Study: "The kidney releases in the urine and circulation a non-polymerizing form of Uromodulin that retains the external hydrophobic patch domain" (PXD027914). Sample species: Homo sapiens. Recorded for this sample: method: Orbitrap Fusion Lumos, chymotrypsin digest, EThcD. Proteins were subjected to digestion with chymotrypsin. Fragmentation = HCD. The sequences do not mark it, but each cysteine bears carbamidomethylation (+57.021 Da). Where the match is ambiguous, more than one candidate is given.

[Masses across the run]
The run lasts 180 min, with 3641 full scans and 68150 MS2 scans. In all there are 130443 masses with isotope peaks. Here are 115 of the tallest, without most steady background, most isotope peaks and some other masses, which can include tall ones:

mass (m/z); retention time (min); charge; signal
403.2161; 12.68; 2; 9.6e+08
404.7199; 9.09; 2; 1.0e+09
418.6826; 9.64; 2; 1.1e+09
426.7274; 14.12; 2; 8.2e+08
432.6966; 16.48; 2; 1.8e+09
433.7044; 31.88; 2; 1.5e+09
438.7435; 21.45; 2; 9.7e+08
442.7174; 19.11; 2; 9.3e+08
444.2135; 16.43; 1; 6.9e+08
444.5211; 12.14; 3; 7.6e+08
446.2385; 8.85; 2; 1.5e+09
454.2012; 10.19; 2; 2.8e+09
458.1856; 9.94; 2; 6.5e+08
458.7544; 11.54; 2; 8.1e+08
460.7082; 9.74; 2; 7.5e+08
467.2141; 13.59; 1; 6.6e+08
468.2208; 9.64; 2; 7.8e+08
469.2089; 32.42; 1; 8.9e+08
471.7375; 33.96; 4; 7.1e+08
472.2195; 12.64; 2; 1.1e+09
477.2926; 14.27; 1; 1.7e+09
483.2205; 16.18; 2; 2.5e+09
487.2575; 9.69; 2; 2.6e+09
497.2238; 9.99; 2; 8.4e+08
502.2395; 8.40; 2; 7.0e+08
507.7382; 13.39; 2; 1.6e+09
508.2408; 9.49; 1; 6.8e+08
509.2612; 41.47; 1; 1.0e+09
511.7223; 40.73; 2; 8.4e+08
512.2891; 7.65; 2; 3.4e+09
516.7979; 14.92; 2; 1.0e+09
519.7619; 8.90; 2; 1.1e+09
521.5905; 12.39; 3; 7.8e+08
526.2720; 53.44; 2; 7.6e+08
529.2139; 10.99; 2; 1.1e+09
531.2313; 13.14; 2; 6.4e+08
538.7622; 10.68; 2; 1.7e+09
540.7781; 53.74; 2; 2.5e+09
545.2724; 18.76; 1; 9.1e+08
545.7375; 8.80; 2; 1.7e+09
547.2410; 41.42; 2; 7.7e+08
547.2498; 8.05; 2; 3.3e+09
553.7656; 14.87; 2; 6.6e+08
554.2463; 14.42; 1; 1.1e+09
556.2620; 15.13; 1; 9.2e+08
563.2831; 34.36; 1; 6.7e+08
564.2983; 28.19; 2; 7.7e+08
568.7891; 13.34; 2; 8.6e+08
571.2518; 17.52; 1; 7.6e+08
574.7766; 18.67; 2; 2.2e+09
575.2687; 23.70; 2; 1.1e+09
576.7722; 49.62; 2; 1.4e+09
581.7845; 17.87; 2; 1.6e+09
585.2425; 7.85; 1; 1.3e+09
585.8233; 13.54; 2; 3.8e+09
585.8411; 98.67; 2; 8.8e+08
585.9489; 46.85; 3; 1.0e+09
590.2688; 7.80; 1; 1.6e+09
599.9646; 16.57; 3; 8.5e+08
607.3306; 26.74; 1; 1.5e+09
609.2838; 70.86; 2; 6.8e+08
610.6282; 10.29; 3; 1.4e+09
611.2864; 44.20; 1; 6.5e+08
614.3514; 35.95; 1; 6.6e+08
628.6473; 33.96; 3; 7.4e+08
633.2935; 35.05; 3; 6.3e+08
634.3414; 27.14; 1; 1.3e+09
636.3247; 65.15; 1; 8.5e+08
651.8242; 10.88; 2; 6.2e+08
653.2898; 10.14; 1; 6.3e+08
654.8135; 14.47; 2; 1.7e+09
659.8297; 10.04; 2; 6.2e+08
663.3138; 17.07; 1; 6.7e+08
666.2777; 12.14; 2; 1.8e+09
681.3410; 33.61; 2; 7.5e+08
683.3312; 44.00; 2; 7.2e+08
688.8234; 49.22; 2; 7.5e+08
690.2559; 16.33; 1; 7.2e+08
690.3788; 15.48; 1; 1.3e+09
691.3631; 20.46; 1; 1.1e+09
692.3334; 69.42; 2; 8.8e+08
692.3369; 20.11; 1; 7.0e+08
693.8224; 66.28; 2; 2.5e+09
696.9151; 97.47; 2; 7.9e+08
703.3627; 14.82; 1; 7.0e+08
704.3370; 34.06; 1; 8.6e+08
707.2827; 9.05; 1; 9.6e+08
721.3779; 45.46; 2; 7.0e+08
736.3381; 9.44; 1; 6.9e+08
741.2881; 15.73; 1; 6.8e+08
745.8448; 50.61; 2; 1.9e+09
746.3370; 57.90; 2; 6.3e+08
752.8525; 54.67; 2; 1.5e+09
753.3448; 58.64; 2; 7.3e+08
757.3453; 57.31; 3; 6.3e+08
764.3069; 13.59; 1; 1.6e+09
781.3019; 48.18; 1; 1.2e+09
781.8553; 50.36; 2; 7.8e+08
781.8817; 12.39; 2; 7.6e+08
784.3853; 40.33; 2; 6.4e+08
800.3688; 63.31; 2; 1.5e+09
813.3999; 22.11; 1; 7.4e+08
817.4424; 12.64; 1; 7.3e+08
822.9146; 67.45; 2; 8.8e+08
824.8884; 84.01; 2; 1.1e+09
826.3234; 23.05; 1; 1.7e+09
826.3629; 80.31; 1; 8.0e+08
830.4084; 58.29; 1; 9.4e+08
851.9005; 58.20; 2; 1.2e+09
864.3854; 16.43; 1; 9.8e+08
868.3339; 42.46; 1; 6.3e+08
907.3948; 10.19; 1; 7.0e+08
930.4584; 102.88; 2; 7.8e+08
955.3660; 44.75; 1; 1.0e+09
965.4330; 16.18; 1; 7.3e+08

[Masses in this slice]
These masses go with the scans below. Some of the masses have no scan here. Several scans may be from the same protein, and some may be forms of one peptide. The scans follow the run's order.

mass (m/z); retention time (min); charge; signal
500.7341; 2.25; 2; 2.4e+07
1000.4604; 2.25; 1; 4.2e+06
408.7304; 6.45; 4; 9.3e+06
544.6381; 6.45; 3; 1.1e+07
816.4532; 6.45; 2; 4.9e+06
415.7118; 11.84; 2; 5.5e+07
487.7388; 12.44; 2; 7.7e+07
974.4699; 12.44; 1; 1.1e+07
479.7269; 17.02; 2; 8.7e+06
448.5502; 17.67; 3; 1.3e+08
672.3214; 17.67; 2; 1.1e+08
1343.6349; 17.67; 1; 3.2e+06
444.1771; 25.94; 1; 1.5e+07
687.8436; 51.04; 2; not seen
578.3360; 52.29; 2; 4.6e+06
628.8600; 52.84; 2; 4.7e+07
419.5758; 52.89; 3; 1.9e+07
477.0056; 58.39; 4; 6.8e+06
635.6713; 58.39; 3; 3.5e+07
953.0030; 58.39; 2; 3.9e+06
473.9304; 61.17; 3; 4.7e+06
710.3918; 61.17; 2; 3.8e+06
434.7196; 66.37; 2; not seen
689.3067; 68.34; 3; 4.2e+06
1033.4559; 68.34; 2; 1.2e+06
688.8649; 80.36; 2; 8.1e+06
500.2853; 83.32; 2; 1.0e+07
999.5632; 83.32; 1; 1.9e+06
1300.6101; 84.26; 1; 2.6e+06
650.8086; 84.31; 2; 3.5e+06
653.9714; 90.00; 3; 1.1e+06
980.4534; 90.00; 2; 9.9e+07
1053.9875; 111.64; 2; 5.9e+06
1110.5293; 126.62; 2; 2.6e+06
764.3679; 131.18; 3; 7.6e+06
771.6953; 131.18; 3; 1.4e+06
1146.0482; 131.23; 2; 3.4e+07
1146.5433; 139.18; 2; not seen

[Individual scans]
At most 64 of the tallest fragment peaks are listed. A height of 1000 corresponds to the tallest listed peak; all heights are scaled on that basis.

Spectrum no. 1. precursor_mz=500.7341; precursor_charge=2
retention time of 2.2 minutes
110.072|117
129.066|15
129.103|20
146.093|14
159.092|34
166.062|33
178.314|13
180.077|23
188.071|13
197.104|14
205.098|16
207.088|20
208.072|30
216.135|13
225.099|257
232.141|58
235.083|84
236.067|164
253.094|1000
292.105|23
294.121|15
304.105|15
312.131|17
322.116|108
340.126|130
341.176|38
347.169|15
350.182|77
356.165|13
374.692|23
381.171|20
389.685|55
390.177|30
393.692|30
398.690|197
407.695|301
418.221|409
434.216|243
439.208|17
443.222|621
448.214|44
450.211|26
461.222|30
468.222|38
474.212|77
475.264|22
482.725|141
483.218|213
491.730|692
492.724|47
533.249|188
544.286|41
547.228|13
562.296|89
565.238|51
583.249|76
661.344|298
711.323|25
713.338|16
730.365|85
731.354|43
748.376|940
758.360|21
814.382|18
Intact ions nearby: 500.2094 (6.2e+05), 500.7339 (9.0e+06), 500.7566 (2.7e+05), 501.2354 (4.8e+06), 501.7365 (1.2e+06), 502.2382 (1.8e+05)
Annotation: y1 at 205.098, y3 at 418.221, y4 at 533.249, y5 at 661.344, y6 at 748.376, y6 2+ at 374.692, y7 2+ at 443.222, b2 at 253.094, b3 at 340.126, b4 at 468.222, b5 at 583.249, b7 2+ at 398.690, y6-H2O at 730.365, y6-NH3 at 731.354, y7-H2O 2+ at 434.216, b2-H2O at 235.083, b3-H2O at 322.116, b4-H2O at 450.211, b5-H2O at 565.238, b7-H2O 2+ at 389.685, b7-NH3 2+ at 390.177, a2 at 225.099, a3 at 312.131, precursor-H2O 2+ at 491.730, internal-SK at 216.135, Imm-H at 110.072, Imm-W at 159.092
Assignment: DHSKDGRW
How sure: high
Next best: none in contention
Protein: Vesicular integral-membrane protein VIP36 (LMAN2, Q12907)

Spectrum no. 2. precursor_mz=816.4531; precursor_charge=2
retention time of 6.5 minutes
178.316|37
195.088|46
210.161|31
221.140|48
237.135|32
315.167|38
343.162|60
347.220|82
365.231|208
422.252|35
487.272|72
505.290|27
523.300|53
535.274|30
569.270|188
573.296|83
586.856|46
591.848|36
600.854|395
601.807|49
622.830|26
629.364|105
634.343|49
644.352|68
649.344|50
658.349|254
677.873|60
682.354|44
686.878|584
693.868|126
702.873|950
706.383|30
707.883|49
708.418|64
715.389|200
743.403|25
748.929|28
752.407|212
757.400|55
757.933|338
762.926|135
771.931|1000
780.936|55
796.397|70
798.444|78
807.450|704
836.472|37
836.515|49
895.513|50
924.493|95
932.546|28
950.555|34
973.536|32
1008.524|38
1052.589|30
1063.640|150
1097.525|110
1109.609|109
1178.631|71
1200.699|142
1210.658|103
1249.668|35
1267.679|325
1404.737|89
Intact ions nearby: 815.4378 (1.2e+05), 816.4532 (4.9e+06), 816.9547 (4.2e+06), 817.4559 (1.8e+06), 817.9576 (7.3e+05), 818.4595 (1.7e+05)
Annotation: y6 at 569.270, y7 at 682.354, y8 at 796.397, y9 at 924.493, y10 at 1052.589, y11 at 1109.609, y12 at 1210.658, y13 at 1267.679, y13 2+ at 634.343, y14 at 1404.737, y14 2+ at 702.873, y15 2+ at 752.407, b3 at 365.231, b4 at 422.252, b5 at 523.300, b7 at 708.418, b8 at 836.515, b9 at 950.555, b10 at 1063.640, b11 at 1200.699, b11 2+ at 600.854, b12 2+ at 629.364, b13 2+ at 686.878, b14 2+ at 715.389, b15 2+ at 771.931, y13-H2O at 1249.668, y14-H2O 2+ at 693.868, y15-H2O 2+ at 743.403, b2-H2O at 210.161, b3-H2O at 347.220, b5-H2O at 505.290, b9-H2O at 932.546, b11-H2O 2+ at 591.848, b13-H2O 2+ at 677.873, b14-H2O 2+ at 706.383, b15-H2O 2+ at 762.926, precursor-H2O 2+ at 807.450, internal-HG at 195.088, internal-VH at 237.135, internal-GDGI at 343.162
Assignment: KVHGTGKKNLHGDGIA
How sure: high
Next best: none in contention
Protein: Vesicular integral-membrane protein VIP36 (LMAN2, Q12907)

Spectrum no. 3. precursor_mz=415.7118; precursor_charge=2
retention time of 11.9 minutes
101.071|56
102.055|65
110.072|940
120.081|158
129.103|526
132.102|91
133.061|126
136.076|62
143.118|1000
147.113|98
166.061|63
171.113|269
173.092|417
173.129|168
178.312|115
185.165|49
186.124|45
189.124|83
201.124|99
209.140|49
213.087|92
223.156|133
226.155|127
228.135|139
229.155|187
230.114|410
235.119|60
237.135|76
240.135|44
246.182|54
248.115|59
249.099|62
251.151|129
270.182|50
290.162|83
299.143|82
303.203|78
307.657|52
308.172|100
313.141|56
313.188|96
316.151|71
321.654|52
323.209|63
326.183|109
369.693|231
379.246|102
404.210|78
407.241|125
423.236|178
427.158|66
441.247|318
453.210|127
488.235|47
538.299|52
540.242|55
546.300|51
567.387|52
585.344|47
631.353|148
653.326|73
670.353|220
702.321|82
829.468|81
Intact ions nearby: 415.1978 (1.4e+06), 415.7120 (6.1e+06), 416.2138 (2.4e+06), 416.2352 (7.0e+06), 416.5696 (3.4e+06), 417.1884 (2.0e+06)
Annotation: y1 at 132.102, y2 at 189.124, y3 at 326.183, y6 at 702.321, b5 2+ at 321.654, y2-H2O at 171.113, y3-H2O at 308.172, b5-NH3 2+ at 313.141, Imm-H at 110.072, Imm-F at 120.081
Assignment: KDNFHGL
How sure: low
Next best: none in contention
Protein: Vesicular integral-membrane protein VIP36 (LMAN2, Q12907), if the peptide is right

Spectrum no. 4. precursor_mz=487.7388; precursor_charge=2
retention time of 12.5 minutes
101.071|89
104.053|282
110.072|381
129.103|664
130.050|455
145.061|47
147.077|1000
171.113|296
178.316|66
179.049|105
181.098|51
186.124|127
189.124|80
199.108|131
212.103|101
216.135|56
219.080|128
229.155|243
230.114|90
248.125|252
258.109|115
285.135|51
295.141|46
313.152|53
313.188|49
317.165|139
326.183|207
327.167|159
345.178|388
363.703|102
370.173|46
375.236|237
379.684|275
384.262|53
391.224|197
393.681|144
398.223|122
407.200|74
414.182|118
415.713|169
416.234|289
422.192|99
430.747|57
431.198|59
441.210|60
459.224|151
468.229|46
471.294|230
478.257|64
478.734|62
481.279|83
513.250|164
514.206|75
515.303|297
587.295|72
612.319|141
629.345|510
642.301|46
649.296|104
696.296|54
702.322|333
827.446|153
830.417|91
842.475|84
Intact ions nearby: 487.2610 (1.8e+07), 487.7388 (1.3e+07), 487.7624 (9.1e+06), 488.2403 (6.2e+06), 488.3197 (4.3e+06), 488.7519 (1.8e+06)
Annotation: y2 at 189.124, y3 at 326.183, y5 at 587.295, y6 at 702.322, y7 at 830.417, y7 2+ at 415.713, y8 2+ at 459.224, b2 at 145.061, b6 at 649.296, b7 2+ at 393.681, b8 2+ at 422.192, y2-H2O at 171.113, y7-NH3 2+ at 407.200, b4-H2O at 370.173, precursor-H2O 2+ at 478.734, Imm-H at 110.072
Assignment: GSKDNFHGL
How sure: high
Next best: none in contention
Protein: Vesicular integral-membrane protein VIP36 (LMAN2, Q12907)

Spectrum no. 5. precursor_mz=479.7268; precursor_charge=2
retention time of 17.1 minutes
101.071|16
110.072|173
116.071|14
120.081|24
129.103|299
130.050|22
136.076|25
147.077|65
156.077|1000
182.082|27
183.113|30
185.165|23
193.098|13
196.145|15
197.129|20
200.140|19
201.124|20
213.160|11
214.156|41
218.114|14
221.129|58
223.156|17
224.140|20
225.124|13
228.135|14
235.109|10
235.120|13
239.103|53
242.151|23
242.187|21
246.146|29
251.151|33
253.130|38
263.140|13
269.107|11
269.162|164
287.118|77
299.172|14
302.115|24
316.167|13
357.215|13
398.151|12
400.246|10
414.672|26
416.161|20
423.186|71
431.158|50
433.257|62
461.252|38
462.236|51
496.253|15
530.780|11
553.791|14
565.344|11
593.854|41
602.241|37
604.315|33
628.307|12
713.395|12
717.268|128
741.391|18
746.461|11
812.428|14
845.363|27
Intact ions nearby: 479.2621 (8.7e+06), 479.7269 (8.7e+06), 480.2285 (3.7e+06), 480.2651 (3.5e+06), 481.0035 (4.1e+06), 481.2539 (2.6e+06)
Annotation: y1 at 156.077, y2 at 287.118, y3 at 416.161, y4 at 602.241, y5 at 717.268, y6 at 845.363, y6 2+ at 423.186, b2 at 242.187, b3 at 357.215, y2-H2O at 269.107, y3-H2O at 398.151, y6-NH3 2+ at 414.672, internal-DW at 302.115, internal-DWE at 431.158, Imm-H at 110.072
Assignment: LKDWEMH
How sure: high
Next best: none in contention
Protein: Vesicular integral-membrane protein VIP36 (LMAN2, Q12907)

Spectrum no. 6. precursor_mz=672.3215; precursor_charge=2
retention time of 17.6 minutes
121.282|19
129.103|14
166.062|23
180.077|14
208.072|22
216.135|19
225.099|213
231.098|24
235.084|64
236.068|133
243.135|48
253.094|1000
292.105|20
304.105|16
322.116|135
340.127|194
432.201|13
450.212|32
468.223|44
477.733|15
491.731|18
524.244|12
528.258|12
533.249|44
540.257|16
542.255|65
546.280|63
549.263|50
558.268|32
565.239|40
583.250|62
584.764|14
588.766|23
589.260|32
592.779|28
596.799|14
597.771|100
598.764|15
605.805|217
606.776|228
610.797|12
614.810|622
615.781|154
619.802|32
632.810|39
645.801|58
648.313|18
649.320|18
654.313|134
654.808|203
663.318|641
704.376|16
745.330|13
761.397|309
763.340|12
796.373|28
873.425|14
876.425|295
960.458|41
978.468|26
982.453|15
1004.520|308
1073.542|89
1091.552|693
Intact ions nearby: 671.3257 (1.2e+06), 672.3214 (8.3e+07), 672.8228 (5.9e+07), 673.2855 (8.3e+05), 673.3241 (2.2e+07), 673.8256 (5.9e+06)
Against scan 1, the neutral mass is about 343.17 Da heavier. The peaks in common include that scan's b2, b3, b4 and b5. Shifted by that mass, divided by the ion's charge: scan 1's y3 to 761.397 (y6 here), y4 to 876.425 (y7 here), y5 to 1004.520 (y8 here), y6 to 1091.552 (y9 here), y6 2+ to 546.280 (y9 2+ here).
Annotation: y5 at 704.376, y6 at 761.397, y7 at 876.425, y8 at 1004.520, y9 at 1091.552, y9 2+ at 546.280, y10 2+ at 614.810, b2 at 253.094, b3 at 340.127, b4 at 468.223, b5 at 583.250, b7 at 796.373, b8 at 982.453, b8 2+ at 491.731, b9 2+ at 542.255, b10 2+ at 606.776, y2-H2O at 243.135, y9-H2O at 1073.542, y10-H2O 2+ at 605.805, b2-H2O at 235.084, b3-H2O at 322.116, b4-H2O at 450.212, b5-H2O at 565.239, b9-H2O 2+ at 533.249, b10-H2O 2+ at 597.771, a2 at 225.099, precursor-H2O 2+ at 663.318, internal-SK at 216.135, internal-TE at 231.098
Assignment: DHSKDGRWTEL
How sure: high
Next best: none in contention
Protein: Vesicular integral-membrane protein VIP36 (LMAN2, Q12907)

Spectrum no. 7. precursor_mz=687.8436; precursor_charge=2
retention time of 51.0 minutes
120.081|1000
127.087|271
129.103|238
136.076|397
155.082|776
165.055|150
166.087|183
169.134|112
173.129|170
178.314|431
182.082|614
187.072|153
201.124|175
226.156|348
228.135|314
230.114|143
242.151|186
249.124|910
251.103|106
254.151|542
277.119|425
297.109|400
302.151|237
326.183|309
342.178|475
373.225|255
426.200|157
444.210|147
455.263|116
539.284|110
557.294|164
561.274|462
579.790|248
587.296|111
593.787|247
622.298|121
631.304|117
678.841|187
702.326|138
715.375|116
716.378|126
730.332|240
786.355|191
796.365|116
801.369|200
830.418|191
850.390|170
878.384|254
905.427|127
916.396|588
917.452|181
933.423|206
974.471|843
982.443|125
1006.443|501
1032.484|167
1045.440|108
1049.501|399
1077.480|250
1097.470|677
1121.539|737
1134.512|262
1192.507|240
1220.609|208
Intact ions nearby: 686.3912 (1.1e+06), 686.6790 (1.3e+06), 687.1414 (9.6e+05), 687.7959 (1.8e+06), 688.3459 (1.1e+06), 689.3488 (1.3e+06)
Compared with scan 4, the neutral mass is about 400.21 Da heavier. The peaks in common include scan 4's y3, y5, y6 and y7. Moved by the same mass, divided by the ion's charge: that scan's b6 to 1049.501 (b10 here), b7 2+ to 593.787 (b11 2+ here), b8 2+ to 622.298 (b12 2+ here).
Annotation: y3 at 326.183, y5 at 587.296, y6 at 702.326, y7 at 830.418, y8 at 917.452, y9 at 974.471, y10 at 1121.539, y10 2+ at 561.274, y11 at 1220.609, b2 at 155.082, b3 at 254.151, b10 at 1049.501, b11 2+ at 593.787, b12 2+ at 622.298, b10-NH3 at 1032.484, a2 at 127.087, a3 at 226.156, precursor-H2O 2+ at 678.841, Imm-F at 120.081
Assignment: GPVFGSKDNFHGL
How sure: high
Next best: none in contention
Protein: Vesicular integral-membrane protein VIP36 (LMAN2, Q12907)

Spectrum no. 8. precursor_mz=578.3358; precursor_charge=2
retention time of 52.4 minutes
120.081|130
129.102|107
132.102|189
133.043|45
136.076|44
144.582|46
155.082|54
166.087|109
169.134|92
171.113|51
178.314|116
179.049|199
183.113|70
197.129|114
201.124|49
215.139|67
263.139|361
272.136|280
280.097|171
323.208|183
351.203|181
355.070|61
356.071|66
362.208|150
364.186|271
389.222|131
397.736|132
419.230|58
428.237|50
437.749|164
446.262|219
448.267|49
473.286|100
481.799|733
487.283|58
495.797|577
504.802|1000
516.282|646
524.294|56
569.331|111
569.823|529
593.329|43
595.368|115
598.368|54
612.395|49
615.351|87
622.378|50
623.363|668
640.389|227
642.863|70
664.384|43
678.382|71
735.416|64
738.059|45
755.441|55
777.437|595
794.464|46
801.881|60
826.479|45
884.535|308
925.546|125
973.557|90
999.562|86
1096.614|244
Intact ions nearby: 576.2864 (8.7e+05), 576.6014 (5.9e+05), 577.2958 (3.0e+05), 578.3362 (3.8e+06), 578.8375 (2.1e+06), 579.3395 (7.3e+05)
Annotation: y1 at 166.087, y3 at 362.208, y4 at 419.230, y5 at 516.282, y6 at 615.351, y8 at 884.535, y9 at 999.562, b2 at 272.136, b3 at 428.237, b5 at 640.389, b7 at 794.464, b7 2+ at 397.736, b8 2+ at 446.262, b9 2+ at 495.797, b4-NH3 at 524.294, b5-H2O at 622.378, b5-NH3 at 623.363, b7-NH3 at 777.437, b7-NH3 2+ at 389.222, b8-NH3 2+ at 437.749, b9-NH3 at 973.557, b9-NH3 2+ at 487.283, a5 at 612.395, precursor-H2O 2+ at 569.331, precursor-NH3 2+ at 569.823, internal-PG at 155.082, internal-VP-CO at 169.134, internal-VP at 197.129, internal-VPGP at 351.203, Imm-F at 120.081
Assignment: RDRLVPGPVF
How sure: high
Next best: none in contention
Protein: Vesicular integral-membrane protein VIP36 (LMAN2, Q12907)

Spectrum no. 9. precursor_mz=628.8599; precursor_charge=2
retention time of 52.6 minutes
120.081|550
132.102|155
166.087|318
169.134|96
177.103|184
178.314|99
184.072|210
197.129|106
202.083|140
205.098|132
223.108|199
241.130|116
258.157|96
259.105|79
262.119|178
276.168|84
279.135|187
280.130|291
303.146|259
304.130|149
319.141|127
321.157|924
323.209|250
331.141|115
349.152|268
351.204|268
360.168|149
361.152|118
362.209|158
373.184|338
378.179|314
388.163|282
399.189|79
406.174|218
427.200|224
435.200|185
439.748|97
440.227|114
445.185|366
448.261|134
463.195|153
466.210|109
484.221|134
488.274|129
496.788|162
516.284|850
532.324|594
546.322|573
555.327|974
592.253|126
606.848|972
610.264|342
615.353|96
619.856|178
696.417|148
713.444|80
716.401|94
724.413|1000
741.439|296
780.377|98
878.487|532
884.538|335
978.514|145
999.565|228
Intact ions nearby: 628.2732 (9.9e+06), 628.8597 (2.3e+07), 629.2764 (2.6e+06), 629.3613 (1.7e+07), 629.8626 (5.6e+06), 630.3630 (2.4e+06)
Compared with scan 8, this peptide measures about 101.05 Da heavier. The peaks in common include that scan's y1, y3, y5, y6, y8 and y9. Shifted by that mass, divided by the ion's charge: that scan's b2 to 373.184 (b3 here), b5 to 741.439 (b6 here), b7 2+ to 448.261 (b8 2+ here), b8 2+ to 496.788 (b9 2+ here), b9 2+ to 546.322 (b10 2+ here).
Annotation: y1 at 166.087, y3 at 362.209, y5 at 516.284, y6 at 615.353, y8 at 884.538, y9 at 999.565, b2 at 258.157, b3 at 373.184, b6 at 741.439, b8 2+ at 448.261, b9 2+ at 496.788, b10 2+ at 546.322, b2-NH3 at 241.130, b6-NH3 at 724.413, b8-NH3 at 878.487, b8-NH3 2+ at 439.748, b9-NH3 2+ at 488.274, a6 at 713.444, precursor-H2O 2+ at 619.856, internal-VPGP at 351.204, Imm-F at 120.081
Assignment: TRDRLVPGPVF
How sure: high
Next best: none in contention
Protein: Vesicular integral-membrane protein VIP36 (LMAN2, Q12907)

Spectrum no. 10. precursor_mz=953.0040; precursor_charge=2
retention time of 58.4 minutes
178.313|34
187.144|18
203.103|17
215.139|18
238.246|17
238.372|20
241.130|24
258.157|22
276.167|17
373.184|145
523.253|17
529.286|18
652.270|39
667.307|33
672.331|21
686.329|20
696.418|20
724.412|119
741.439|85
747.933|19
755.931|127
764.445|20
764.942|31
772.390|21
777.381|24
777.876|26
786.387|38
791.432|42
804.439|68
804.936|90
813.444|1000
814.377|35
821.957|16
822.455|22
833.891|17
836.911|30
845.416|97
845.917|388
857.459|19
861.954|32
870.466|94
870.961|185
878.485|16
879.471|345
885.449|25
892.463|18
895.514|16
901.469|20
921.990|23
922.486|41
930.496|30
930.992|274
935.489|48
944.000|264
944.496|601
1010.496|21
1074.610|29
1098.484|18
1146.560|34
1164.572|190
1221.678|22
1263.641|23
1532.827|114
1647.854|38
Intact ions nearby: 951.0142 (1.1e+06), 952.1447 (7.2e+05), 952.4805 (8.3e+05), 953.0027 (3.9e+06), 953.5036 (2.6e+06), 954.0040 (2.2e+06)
Compared with scan 9, the neutral mass is about 648.29 Da heavier. Recurring here: that scan's b2, b3 and b6. Shifted by that mass, divided by the ion's charge: scan 9's b10 2+ to 870.466 (b16 2+ here), y1 to 814.377 (y7 here), y3 to 1010.496 (y9 here), y5 to 1164.572 (y11 here), y6 to 1263.641 (y12 here).
Annotation: y4 at 523.253, y6 at 667.307, y7 at 814.377, y9 at 1010.496, y11 at 1164.572, y12 at 1263.641, y14 at 1532.827, y15 at 1647.854, b2 at 258.157, b3 at 373.184, b4 at 529.286, b6 at 741.439, b8 at 895.514, b14 2+ at 755.931, b15 2+ at 813.444, b16 2+ at 870.466, y11-H2O at 1146.560, b2-NH3 at 241.130, b6-NH3 at 724.412, b8-NH3 at 878.485, b10-NH3 at 1074.610, b11-NH3 at 1221.678, b15-H2O 2+ at 804.439, b15-NH3 2+ at 804.936, b16-NH3 2+ at 861.954, precursor-H2O 2+ at 944.000, precursor-NH3 2+ at 944.496, b16 2+ isotope at 870.961
Assignment: TRDRLVPGPVFGSKDNF
How sure: high
Next best: none in contention
Protein: Vesicular integral-membrane protein VIP36 (LMAN2, Q12907)

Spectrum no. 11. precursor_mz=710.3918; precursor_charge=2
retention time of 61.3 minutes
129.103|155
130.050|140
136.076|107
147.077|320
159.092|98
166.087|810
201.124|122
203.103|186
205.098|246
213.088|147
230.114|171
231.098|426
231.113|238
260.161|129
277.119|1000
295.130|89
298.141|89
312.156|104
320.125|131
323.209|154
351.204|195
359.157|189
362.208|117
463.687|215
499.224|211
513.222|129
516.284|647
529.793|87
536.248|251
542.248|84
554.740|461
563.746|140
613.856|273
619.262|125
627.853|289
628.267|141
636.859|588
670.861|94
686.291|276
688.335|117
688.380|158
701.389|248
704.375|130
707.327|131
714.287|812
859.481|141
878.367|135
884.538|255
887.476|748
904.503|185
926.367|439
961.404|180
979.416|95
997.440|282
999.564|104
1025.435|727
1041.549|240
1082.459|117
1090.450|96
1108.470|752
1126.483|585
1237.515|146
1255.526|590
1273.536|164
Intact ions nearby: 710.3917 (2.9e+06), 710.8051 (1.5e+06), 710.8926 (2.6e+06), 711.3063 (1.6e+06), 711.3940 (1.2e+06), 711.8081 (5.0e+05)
Relative to scan 9, this peptide measures about 163.06 Da heavier. The peaks in common include that scan's y1, y3, y5, y8 and y9. Shifted by that mass, divided by the ion's charge: that scan's b3 to 536.248 (b4 here), b6 to 904.503 (b7 here), b8 2+ to 529.793 (b9 2+ here), b10 2+ to 627.853 (b11 2+ here).
Annotation: y1 at 166.087, y3 at 362.208, y5 at 516.284, y8 at 884.538, y9 at 999.564, b4 at 536.248, b7 at 904.503, b9 2+ at 529.793, b11 2+ at 627.853, b7-NH3 at 887.476, b9-NH3 at 1041.549, precursor-H2O 2+ at 701.389, internal-VPGP at 351.204, Imm-Y at 136.076
Assignment: YTRDRLVPGPVF
How sure: fairly high
Next best: none in contention
Protein: Vesicular integral-membrane protein VIP36 (LMAN2, Q12907)

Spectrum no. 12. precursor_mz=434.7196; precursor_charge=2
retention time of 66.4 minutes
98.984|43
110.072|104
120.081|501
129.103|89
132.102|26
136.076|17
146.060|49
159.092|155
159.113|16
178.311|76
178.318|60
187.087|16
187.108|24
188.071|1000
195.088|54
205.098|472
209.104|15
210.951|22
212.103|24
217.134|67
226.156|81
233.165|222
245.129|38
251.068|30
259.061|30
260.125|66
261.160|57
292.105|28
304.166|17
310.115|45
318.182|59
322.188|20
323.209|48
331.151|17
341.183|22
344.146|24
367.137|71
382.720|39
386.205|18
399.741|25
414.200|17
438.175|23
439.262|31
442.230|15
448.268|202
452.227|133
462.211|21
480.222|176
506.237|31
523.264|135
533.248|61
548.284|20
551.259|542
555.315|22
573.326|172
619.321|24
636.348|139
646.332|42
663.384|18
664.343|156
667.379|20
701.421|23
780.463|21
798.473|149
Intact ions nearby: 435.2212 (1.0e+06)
Annotation: y1 at 205.098, y2 at 318.182, b2 at 195.088, b3 at 310.115, b4 at 367.137, b5 at 480.222, b6 at 551.259, b7 at 664.343, y1-H2O at 187.087, b3-H2O at 292.105, b5-H2O at 462.211, b6-H2O at 533.248, b7-H2O at 646.332, a5 at 452.227, a6 at 523.264, a7 at 636.348, Imm-H at 110.072, Imm-W at 159.092
Assignment: HGDGIALW
How sure: high
Next best: none in contention
Protein: Vesicular integral-membrane protein VIP36 (LMAN2, Q12907) (or a close relative)

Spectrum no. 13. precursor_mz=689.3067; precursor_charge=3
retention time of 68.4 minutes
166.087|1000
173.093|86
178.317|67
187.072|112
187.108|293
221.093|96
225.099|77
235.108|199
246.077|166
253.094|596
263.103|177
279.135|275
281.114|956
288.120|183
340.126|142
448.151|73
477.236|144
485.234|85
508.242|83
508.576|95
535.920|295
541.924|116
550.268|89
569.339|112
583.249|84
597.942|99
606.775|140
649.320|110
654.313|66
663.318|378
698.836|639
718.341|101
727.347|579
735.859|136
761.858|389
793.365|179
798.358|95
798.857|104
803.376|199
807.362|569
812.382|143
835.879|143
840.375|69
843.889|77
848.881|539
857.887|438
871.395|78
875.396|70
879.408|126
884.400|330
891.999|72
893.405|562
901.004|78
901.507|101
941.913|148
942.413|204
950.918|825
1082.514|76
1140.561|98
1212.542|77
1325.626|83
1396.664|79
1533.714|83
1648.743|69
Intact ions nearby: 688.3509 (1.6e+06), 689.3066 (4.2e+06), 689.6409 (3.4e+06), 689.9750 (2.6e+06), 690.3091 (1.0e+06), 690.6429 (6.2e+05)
Relative to scan 6, this peptide measures about 722.27 Da heavier. Shared peaks include scan 6's b2, b3, b5 and b10 2+.
Annotation: y1 at 166.087, y2 at 281.114, b2 at 253.094, b3 at 340.126, b5 at 583.249, b10 at 1212.542, b10 2+ at 606.775, b11 at 1325.626, b11 2+ at 663.318, b12 at 1396.664, b12 2+ at 698.836, b13 2+ at 727.347, b14 2+ at 807.362, b15 2+ at 857.887, b16 2+ at 893.405, b17 2+ at 950.918, y2-H2O at 263.103, b11-H2O 2+ at 654.313, b13-H2O 2+ at 718.341, b14-H2O 2+ at 798.358, b14-NH3 2+ at 798.857, b15-H2O 2+ at 848.881, b16-H2O 2+ at 884.400, b17-H2O 2+ at 941.913, b17-NH3 2+ at 942.413, a2 at 225.099, internal-TA at 173.093, internal-AD at 187.072, internal-TAD at 288.120, internal-CTAD at 448.151
Assignment: DHSKDGRWTELAGCTADF
How sure: high
Next best: none in contention
Protein: Vesicular integral-membrane protein VIP36 (LMAN2, Q12907)

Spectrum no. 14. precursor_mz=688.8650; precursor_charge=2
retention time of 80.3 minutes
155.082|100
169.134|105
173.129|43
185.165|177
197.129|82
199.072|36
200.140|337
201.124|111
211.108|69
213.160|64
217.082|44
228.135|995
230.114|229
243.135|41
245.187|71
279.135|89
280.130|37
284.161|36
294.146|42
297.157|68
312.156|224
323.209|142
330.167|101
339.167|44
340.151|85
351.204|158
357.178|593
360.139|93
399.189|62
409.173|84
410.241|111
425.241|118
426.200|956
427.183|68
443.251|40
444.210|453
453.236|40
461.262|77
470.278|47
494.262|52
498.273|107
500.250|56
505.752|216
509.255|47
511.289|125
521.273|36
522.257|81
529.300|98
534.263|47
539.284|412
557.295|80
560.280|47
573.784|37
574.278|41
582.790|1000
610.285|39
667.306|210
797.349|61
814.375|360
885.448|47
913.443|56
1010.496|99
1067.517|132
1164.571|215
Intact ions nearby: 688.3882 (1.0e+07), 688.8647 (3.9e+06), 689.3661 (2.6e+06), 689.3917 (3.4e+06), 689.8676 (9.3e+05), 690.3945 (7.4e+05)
Relative to scan 10, this peptide measures about 528.28 Da lighter. Shared peaks include that scan's y6, y7, y9 and y11. Shifted by that mass: scan 10's b6 to 213.160 (b2 here).
Annotation: y2 at 280.130, y5 at 610.285, y6 at 667.306, y7 at 814.375, y8 at 913.443, y9 at 1010.496, y9 2+ at 505.752, y10 at 1067.517, y10 2+ at 534.263, y11 at 1164.571, y11 2+ at 582.790, b2 at 213.160, y7-NH3 at 797.349, y11-H2O 2+ at 573.784, y11-NH3 2+ at 574.278, a2 at 185.165, internal-VPGP at 351.204, internal-PGPVF at 498.273
Assignment: LVPGPVFGSKDNF
How sure: high
Next best: none in contention
Protein: Vesicular integral-membrane protein VIP36 (LMAN2, Q12907)

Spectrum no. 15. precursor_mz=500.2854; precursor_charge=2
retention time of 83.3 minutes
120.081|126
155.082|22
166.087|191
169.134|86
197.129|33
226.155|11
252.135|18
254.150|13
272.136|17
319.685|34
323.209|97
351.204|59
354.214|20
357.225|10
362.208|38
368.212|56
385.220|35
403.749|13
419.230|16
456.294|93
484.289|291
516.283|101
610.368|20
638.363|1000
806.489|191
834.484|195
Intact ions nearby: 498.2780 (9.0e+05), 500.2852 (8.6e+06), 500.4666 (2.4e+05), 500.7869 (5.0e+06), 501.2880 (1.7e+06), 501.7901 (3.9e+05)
Against scan 8, the neutral mass is about 156.10 Da lighter. Recurring here: that scan's y1, y3, y4 and y5. Moved by the same mass, divided by the ion's charge: scan 8's b3 to 272.136 (b2 here), b5 to 484.289 (b4 here), b7 to 638.363 (b6 here), b7 2+ to 319.685 (b6 2+ here), b8 2+ to 368.212 (b7 2+ here).
Annotation: y1 at 166.087, y3 at 362.208, y4 at 419.230, y5 at 516.283, b2 at 272.136, b3 at 385.220, b4 at 484.289, b6 at 638.363, b6 2+ at 319.685, b7 2+ at 368.212, b8 at 834.484, a3 at 357.225, a4 at 456.294, a6 at 610.368, a8 at 806.489, internal-PG at 155.082, internal-VP-CO at 169.134, internal-VP at 197.129, internal-PGP at 252.135, internal-VPG at 254.150, internal-VPGP at 351.204, Imm-F at 120.081
Assignment: DRLVPGPVF
How sure: high
Next best: none in contention
Protein: Vesicular integral-membrane protein VIP36 (LMAN2, Q12907)

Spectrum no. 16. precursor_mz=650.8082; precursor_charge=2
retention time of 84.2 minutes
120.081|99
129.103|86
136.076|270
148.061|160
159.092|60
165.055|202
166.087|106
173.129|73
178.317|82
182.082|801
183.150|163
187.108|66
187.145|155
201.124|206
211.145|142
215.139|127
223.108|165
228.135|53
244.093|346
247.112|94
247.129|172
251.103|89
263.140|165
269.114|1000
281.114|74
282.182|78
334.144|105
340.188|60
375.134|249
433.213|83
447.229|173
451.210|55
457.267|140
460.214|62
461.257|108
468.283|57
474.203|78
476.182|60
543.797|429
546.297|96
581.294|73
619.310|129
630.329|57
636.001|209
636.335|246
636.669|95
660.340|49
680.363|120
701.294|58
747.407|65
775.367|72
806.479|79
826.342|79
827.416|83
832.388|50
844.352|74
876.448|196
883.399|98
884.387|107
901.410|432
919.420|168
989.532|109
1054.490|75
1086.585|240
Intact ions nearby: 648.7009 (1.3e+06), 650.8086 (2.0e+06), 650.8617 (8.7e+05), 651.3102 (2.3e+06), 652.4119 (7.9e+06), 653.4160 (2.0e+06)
Annotation: y1 at 182.082, y2 at 269.114, b2 at 201.124, b4 at 447.229, b5 at 546.297, b6 at 660.340, b7 at 775.367, b8 at 832.388, b9 at 919.420, y2-H2O at 251.103, b3-H2O at 282.182, b9-H2O at 901.410, a2 at 173.129, internal-SVM[+15.9949] at 334.144, internal-SVM[+15.9949]V at 433.213, internal-M[+15.9949]VNN[+0.9840] at 476.182, Imm-Y at 136.076
Assignment: ISVM[+15.9949]VNN[+0.9840]GSLSY
How sure: high
Next best: none in contention
Protein: Vesicular integral-membrane protein VIP36 (LMAN2, Q12907)

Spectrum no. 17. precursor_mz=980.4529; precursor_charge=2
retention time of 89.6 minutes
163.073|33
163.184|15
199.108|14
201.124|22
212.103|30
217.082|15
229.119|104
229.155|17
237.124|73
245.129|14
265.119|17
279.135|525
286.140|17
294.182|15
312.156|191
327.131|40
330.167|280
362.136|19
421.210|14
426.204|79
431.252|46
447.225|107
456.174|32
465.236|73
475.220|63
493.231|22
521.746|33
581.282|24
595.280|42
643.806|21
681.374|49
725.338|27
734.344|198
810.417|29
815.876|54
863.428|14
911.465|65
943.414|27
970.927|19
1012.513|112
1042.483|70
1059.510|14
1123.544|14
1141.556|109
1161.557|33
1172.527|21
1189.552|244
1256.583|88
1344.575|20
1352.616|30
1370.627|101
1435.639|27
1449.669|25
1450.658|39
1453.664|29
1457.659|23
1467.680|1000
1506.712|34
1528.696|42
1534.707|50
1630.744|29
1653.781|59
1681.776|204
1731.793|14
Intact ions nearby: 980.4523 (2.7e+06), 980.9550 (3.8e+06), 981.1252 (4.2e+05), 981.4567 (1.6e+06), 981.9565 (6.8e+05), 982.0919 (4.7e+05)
Annotation: y2 at 279.135, y3 at 426.204, y5 at 681.374, y6 at 810.417, y7 at 911.465, y8 at 1012.513, y9 at 1141.556, y10 at 1256.583, y11 at 1370.627, y12 at 1467.680, y12 2+ at 734.344, y13 at 1630.744, y13 2+ at 815.876, y14 at 1731.793, b2 at 229.119, b3 at 330.167, b4 at 493.231, b12 at 1435.639, b13 at 1534.707, b14 at 1681.776, y9-H2O at 1123.544, y11-H2O at 1352.616, y12-H2O at 1449.669, y12-NH3 at 1450.658, y12-H2O 2+ at 725.338, b3-H2O at 312.156, b4-H2O at 475.220, a2 at 201.124, a4 at 465.236, a13 at 1506.712, a14 at 1653.781, internal-PN at 212.103, internal-DT at 217.082, internal-TY-CO at 237.124, internal-FP at 245.129, internal-TY at 265.119, internal-PND at 327.131, internal-PNDE at 456.174
Assignment: LDTYPNDETTERVFPY
How sure: high
Next best: none in contention
Protein: Vesicular integral-membrane protein VIP36 (LMAN2, Q12907)

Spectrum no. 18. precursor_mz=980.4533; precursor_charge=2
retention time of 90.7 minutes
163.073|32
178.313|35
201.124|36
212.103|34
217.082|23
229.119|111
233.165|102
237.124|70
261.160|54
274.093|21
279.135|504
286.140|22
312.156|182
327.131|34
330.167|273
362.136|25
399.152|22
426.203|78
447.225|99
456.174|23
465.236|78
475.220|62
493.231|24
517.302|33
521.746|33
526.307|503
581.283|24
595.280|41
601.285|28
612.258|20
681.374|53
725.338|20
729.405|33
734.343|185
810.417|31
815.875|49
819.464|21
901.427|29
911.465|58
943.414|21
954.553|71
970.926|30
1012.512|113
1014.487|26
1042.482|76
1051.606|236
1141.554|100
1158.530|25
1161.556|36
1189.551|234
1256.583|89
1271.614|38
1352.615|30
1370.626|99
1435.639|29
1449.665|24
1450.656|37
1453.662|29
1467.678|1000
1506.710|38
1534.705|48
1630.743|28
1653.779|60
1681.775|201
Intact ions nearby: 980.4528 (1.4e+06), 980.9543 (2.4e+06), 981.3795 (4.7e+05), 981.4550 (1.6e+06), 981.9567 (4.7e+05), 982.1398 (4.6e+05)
The same precursor as scan 17. Shared peaks include that scan's y8, y9, y10, y11, y12, y12 2+, y13 and y13 2+.
Annotation: y2 at 279.135, y3 at 426.203, y5 at 681.374, y6 at 810.417, y7 at 911.465, y8 at 1012.512, y9 at 1141.554, y10 at 1256.583, y11 at 1370.626, y12 at 1467.678, y12 2+ at 734.343, y13 at 1630.743, y13 2+ at 815.875, b2 at 229.119, b3 at 330.167, b4 at 493.231, b12 at 1435.639, b13 at 1534.705, b14 at 1681.775, y11-H2O at 1352.615, y12-H2O at 1449.665, y12-NH3 at 1450.656, y12-H2O 2+ at 725.338, b3-H2O at 312.156, b4-H2O at 475.220, a2 at 201.124, a4 at 465.236, a13 at 1506.710, a14 at 1653.779, internal-PN at 212.103, internal-DT at 217.082, internal-PND at 327.131, internal-PNDE at 456.174
Assignment: LDTYPNDETTERVFPY
How sure: high
Next best: none in contention
Protein: Vesicular integral-membrane protein VIP36 (LMAN2, Q12907)

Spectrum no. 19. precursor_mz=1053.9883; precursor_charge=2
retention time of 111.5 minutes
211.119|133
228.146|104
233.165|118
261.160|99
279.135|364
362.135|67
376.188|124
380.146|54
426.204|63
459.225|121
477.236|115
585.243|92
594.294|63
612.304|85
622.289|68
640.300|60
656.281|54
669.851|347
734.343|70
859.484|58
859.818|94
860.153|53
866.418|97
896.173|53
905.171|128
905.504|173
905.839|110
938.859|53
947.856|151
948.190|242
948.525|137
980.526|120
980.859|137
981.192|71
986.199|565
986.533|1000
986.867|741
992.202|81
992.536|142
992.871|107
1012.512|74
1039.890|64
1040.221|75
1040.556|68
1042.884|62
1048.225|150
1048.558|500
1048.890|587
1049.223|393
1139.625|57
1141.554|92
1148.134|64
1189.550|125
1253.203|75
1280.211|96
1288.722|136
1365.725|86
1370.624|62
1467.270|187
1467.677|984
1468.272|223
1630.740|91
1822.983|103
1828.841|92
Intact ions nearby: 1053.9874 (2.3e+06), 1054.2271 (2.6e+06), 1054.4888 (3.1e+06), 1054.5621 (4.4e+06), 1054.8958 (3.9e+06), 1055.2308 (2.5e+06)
Compared with scan 18, the neutral mass is about 147.07 Da heavier. Recurring here: scan 18's y2, y3, y8, y9, y11, y12, y12 2+ and y13. Shifted by that mass: that scan's b2 to 376.188 (b3 here), b3 to 477.236 (b4 here), b4 to 640.300 (b5 here), b14 to 1828.841 (b15 here).
Annotation: y2 at 279.135, y3 at 426.204, y8 at 1012.512, y9 at 1141.554, y11 at 1370.624, y12 at 1467.677, y12 2+ at 734.343, y13 at 1630.740, b2 at 261.160, b3 at 376.188, b4 at 477.236, b5 at 640.300, b15 at 1828.841, b4-H2O at 459.225, b5-H2O at 622.289, a2 at 233.165, a5 at 612.304, internal-DTY-H2O at 362.135, internal-DTY at 380.146
Assignment: FLDTYPNDETTERVFPY
How sure: high
Next best: none in contention
Protein: Vesicular integral-membrane protein VIP36 (LMAN2, Q12907)

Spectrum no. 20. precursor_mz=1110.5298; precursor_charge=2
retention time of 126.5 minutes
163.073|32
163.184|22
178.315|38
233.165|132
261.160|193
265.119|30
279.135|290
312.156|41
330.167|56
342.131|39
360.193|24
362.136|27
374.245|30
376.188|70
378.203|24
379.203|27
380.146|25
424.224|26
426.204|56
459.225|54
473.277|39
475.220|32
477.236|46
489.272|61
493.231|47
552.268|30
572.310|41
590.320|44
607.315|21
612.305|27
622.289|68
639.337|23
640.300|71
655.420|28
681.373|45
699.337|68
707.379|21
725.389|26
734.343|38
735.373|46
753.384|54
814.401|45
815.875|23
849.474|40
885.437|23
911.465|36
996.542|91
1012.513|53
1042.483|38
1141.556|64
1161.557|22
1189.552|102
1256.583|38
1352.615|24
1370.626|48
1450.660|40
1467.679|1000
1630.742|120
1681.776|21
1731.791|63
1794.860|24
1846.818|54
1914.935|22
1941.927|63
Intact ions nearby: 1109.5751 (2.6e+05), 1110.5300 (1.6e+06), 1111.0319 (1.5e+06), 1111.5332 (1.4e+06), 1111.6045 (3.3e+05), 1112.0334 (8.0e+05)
Compared with scan 19, this peptide measures about 113.08 Da heavier. Shared peaks include scan 19's y2, y3, y8, y9, y11, y12, y12 2+ and y13. Shifted by that mass: that scan's b2 to 374.245 (b3 here), b3 to 489.272 (b4 here), b4 to 590.320 (b5 here), b5 to 753.384 (b6 here), b15 to 1941.927 (b16 here).
Annotation: y2 at 279.135, y3 at 426.204, y5 at 681.373, y7 at 911.465, y8 at 1012.513, y9 at 1141.556, y10 at 1256.583, y11 at 1370.626, y12 at 1467.679, y12 2+ at 734.343, y13 at 1630.742, y13 2+ at 815.875, y14 at 1731.791, y15 at 1846.818, b2 at 261.160, b3 at 374.245, b4 at 489.272, b5 at 590.320, b6 at 753.384, b15 at 1794.860, b16 at 1941.927, y11-H2O at 1352.615, y12-NH3 at 1450.660, b5-H2O at 572.310, b6-H2O at 735.373, a2 at 233.165, a6 at 725.389, internal-TY at 265.119, internal-LDT-H2O at 312.156, internal-LDT at 330.167, internal-DTY-H2O at 362.136, internal-FLD at 376.188, internal-DTY at 380.146, internal-FLDT at 477.236, internal-LDTY at 493.231
Assignment: IFLDTYPNDETTERVFPY
How sure: high
Next best: none in contention
Protein: Vesicular integral-membrane protein VIP36 (LMAN2, Q12907)

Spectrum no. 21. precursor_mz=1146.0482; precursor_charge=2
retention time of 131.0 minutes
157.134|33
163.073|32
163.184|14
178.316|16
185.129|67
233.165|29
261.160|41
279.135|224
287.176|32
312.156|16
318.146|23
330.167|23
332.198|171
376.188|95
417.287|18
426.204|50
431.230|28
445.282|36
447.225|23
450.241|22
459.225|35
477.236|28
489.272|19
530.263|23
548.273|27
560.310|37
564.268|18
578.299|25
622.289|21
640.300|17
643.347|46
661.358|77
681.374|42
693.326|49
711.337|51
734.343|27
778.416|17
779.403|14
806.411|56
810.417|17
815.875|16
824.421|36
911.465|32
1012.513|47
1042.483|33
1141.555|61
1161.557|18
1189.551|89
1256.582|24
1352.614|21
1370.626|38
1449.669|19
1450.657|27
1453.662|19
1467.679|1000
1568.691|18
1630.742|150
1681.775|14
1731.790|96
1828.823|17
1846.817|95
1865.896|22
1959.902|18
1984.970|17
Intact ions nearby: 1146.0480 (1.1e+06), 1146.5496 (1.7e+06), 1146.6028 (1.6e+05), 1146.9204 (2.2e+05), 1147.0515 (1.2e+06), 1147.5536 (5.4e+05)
Relative to scan 20, this peptide measures about 71.04 Da heavier. Shared peaks include scan 20's y10, y11, y12, y12 2+, y13, y13 2+, y14 and y15. Moved by the same mass: scan 20's b2 to 332.198 (b3 here), b3 to 445.282 (b4 here), b4 to 560.310 (b5 here), b5 to 661.358 (b6 here), b6 to 824.421 (b7 here).
Annotation: y2 at 279.135, y3 at 426.204, y5 at 681.374, y6 at 810.417, y7 at 911.465, y8 at 1012.513, y9 at 1141.555, y10 at 1256.582, y11 at 1370.626, y12 at 1467.679, y12 2+ at 734.343, y13 at 1630.742, y13 2+ at 815.875, y14 at 1731.790, y15 at 1846.817, y16 at 1959.902, b2 at 185.129, b3 at 332.198, b4 at 445.282, b5 at 560.310, b6 at 661.358, b7 at 824.421, b16 at 1865.896, y11-H2O at 1352.614, y12-H2O at 1449.669, y12-NH3 at 1450.657, y15-H2O at 1828.823, b6-H2O at 643.347, b7-H2O at 806.411, a2 at 157.134, a4 at 417.287, internal-IF-CO at 233.165, internal-IF at 261.160, internal-LDT-H2O at 312.156, internal-LDT at 330.167, internal-FLD at 376.188, internal-FLDT at 477.236, internal-IFLD at 489.272
Assignment: AIFLDTYPNDETTERVFPY
How sure: high
Next best: none in contention
Protein: Vesicular integral-membrane protein VIP36 (LMAN2, Q12907)

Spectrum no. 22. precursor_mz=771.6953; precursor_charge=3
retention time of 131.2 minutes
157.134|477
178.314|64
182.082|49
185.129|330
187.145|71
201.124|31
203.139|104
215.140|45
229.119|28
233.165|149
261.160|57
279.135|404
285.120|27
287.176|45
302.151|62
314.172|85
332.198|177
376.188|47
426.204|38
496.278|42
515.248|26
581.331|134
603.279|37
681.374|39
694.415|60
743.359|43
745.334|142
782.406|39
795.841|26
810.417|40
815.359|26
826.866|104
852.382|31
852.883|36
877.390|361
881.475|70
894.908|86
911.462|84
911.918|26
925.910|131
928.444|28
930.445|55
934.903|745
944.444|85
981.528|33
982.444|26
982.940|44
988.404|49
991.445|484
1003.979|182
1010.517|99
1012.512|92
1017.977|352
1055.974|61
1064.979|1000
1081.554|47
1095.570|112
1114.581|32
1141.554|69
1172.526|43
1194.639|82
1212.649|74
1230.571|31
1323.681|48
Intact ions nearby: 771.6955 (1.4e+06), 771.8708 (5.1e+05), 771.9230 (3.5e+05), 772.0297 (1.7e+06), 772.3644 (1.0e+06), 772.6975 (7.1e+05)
Against scan 21, the neutral mass is about 21.98 Da heavier. Recurring here: that scan's b3, y2, y3, y5, y6, y7, y8 and y9. Shifted by that mass, divided by the ion's charge: scan 21's y12 2+ to 745.334, y13 2+ to 826.866.
Annotation: y1 at 182.082, y2 at 279.135, y3 at 426.204, y5 at 681.374, y6 at 810.417, y7 at 911.462, y8 at 1012.512, y9 at 1141.554, y12 2+ at 745.334, y13 2+ at 826.866, y14 2+ at 877.390, y15 2+ at 934.903, y16 2+ at 991.445, y17 2+ at 1064.979, b2 at 185.129, b3 at 332.198, b10 at 1172.526, b15 2+ at 894.908, b16 2+ at 944.444, b17 2+ at 1017.977, y16-H2O 2+ at 982.444, y16-NH3 2+ at 982.940, y17-H2O 2+ at 1055.974, a2 at 157.134, internal-LD-CO at 201.124, internal-LD at 229.119, internal-IF-CO at 233.165, internal-IF at 261.160, internal-FLD at 376.188
Assignment: AIFLDTYPNDETTERVFPY with a sodium ion in place of a proton (+21.982 Da) (unlocalised)
How sure: fairly high
Next best: none in contention
Protein: Vesicular integral-membrane protein VIP36 (LMAN2, Q12907)

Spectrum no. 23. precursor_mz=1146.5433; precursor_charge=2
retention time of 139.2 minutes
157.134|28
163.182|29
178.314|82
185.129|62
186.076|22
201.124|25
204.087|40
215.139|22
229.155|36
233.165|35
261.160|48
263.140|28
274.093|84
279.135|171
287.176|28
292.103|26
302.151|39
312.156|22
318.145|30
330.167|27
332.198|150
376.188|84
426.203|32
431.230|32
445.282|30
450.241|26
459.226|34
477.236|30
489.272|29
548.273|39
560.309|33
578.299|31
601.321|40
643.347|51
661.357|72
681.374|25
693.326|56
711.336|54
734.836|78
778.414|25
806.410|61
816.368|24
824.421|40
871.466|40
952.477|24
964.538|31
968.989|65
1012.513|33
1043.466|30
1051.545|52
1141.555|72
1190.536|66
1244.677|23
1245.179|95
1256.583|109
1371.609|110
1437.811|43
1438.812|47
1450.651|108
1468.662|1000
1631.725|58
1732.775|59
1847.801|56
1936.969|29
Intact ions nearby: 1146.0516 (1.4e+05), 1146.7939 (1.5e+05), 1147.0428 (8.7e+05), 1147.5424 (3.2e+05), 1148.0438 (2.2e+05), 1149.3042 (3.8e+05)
Relative to scan 21, the neutral mass is about 0.99 Da heavier. Recurring here: that scan's b6, b7, y2, y3, y5, y8, y9 and y10. Moved by the same mass, divided by the ion's charge: scan 21's y11 to 1371.609, y12 to 1468.662, y12 2+ to 734.836, y13 to 1631.725, y13 2+ to 816.368.
Annotation: y2 at 279.135, y3 at 426.203, y5 at 681.374, y8 at 1012.513, y9 at 1141.555, y10 at 1256.583, y11 at 1371.609, y12 at 1468.662, y12 2+ at 734.836, y13 at 1631.725, y13 2+ at 816.368, y14 at 1732.775, y15 at 1847.801, b2 at 185.129, b3 at 332.198, b4 at 445.282, b5 at 560.309, b6 at 661.357, b7 at 824.421, y12-H2O at 1450.651, b6-H2O at 643.347, b7-H2O at 806.410, a2 at 157.134, internal-IF-CO at 233.165, internal-IF at 261.160, internal-LDT-H2O at 312.156, internal-LDT at 330.167, internal-FLD at 376.188, internal-FLDT at 477.236, internal-IFLD at 489.272
Assignment: AIFLDTYPN[+0.9840]DETTERVFPY
How sure: high
Next best: none in contention
Protein: Vesicular integral-membrane protein VIP36 (LMAN2, Q12907)

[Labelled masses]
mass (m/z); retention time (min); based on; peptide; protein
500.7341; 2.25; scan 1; DHSKDGRW; LMAN2
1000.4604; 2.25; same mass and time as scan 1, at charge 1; DHSKDGRW; LMAN2
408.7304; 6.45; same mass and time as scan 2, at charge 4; KVHGTGKKNLHGDGIA; LMAN2
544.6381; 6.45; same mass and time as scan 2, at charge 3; KVHGTGKKNLHGDGIA; LMAN2
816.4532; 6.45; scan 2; KVHGTGKKNLHGDGIA; LMAN2
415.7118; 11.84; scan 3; KDNFHGL (uncertain); LMAN2, if the peptide is right
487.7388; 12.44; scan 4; GSKDNFHGL; LMAN2
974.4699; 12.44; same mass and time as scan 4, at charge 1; GSKDNFHGL; LMAN2
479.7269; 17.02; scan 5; LKDWEMH; LMAN2
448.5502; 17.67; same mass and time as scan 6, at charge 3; DHSKDGRWTEL; LMAN2
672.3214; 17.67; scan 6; DHSKDGRWTEL; LMAN2
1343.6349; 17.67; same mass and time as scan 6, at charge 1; DHSKDGRWTEL; LMAN2
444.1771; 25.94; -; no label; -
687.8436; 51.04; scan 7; GPVFGSKDNFHGL; LMAN2
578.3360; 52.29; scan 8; RDRLVPGPVF; LMAN2
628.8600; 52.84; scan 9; TRDRLVPGPVF; LMAN2
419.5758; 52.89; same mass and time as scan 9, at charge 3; TRDRLVPGPVF; LMAN2
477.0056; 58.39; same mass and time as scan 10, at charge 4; TRDRLVPGPVFGSKDNF; LMAN2
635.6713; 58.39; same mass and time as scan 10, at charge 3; TRDRLVPGPVFGSKDNF; LMAN2
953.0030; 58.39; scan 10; TRDRLVPGPVFGSKDNF; LMAN2
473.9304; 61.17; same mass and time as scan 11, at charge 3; YTRDRLVPGPVF; LMAN2
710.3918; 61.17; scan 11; YTRDRLVPGPVF; LMAN2
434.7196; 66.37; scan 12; HGDGIALW; LMAN2 (or a close relative)
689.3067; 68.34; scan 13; DHSKDGRWTELAGCTADF; LMAN2
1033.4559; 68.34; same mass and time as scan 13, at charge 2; DHSKDGRWTELAGCTADF; LMAN2
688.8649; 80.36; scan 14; LVPGPVFGSKDNF; LMAN2
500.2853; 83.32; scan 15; DRLVPGPVF; LMAN2
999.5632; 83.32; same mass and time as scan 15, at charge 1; DRLVPGPVF; LMAN2
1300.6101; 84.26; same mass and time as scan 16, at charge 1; ISVM[+15.9949]VNN[+0.9840]GSLSY; LMAN2
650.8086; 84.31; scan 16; ISVM[+15.9949]VNN[+0.9840]GSLSY; LMAN2
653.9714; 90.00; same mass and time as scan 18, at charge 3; LDTYPNDETTERVFPY; LMAN2
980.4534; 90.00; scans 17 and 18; LDTYPNDETTERVFPY; LMAN2
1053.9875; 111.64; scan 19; FLDTYPNDETTERVFPY; LMAN2
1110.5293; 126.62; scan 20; IFLDTYPNDETTERVFPY; LMAN2
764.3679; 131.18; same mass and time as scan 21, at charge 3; AIFLDTYPNDETTERVFPY; LMAN2
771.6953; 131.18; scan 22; AIFLDTYPNDETTERVFPY plus a sodium ion in place of a proton (+21.982 Da), site not determined; LMAN2
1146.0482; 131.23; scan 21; AIFLDTYPNDETTERVFPY; LMAN2
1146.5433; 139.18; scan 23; AIFLDTYPN[+0.9840]DETTERVFPY; LMAN2

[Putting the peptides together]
- Scans 1, 2, 4, 5, 6, 7, 8, 9, 10, 11, 12, 13, 14, 15, 16, 17, 18, 19, 20, 21, 22 and 23: 19 peptides of Vesicular integral-membrane protein VIP36 (LMAN2, Q12907). These scans cover residues 109-115 and 119-206 of its 356 residues. 1 of the peptides could also come from a close relative. Scan 3 may belong here too.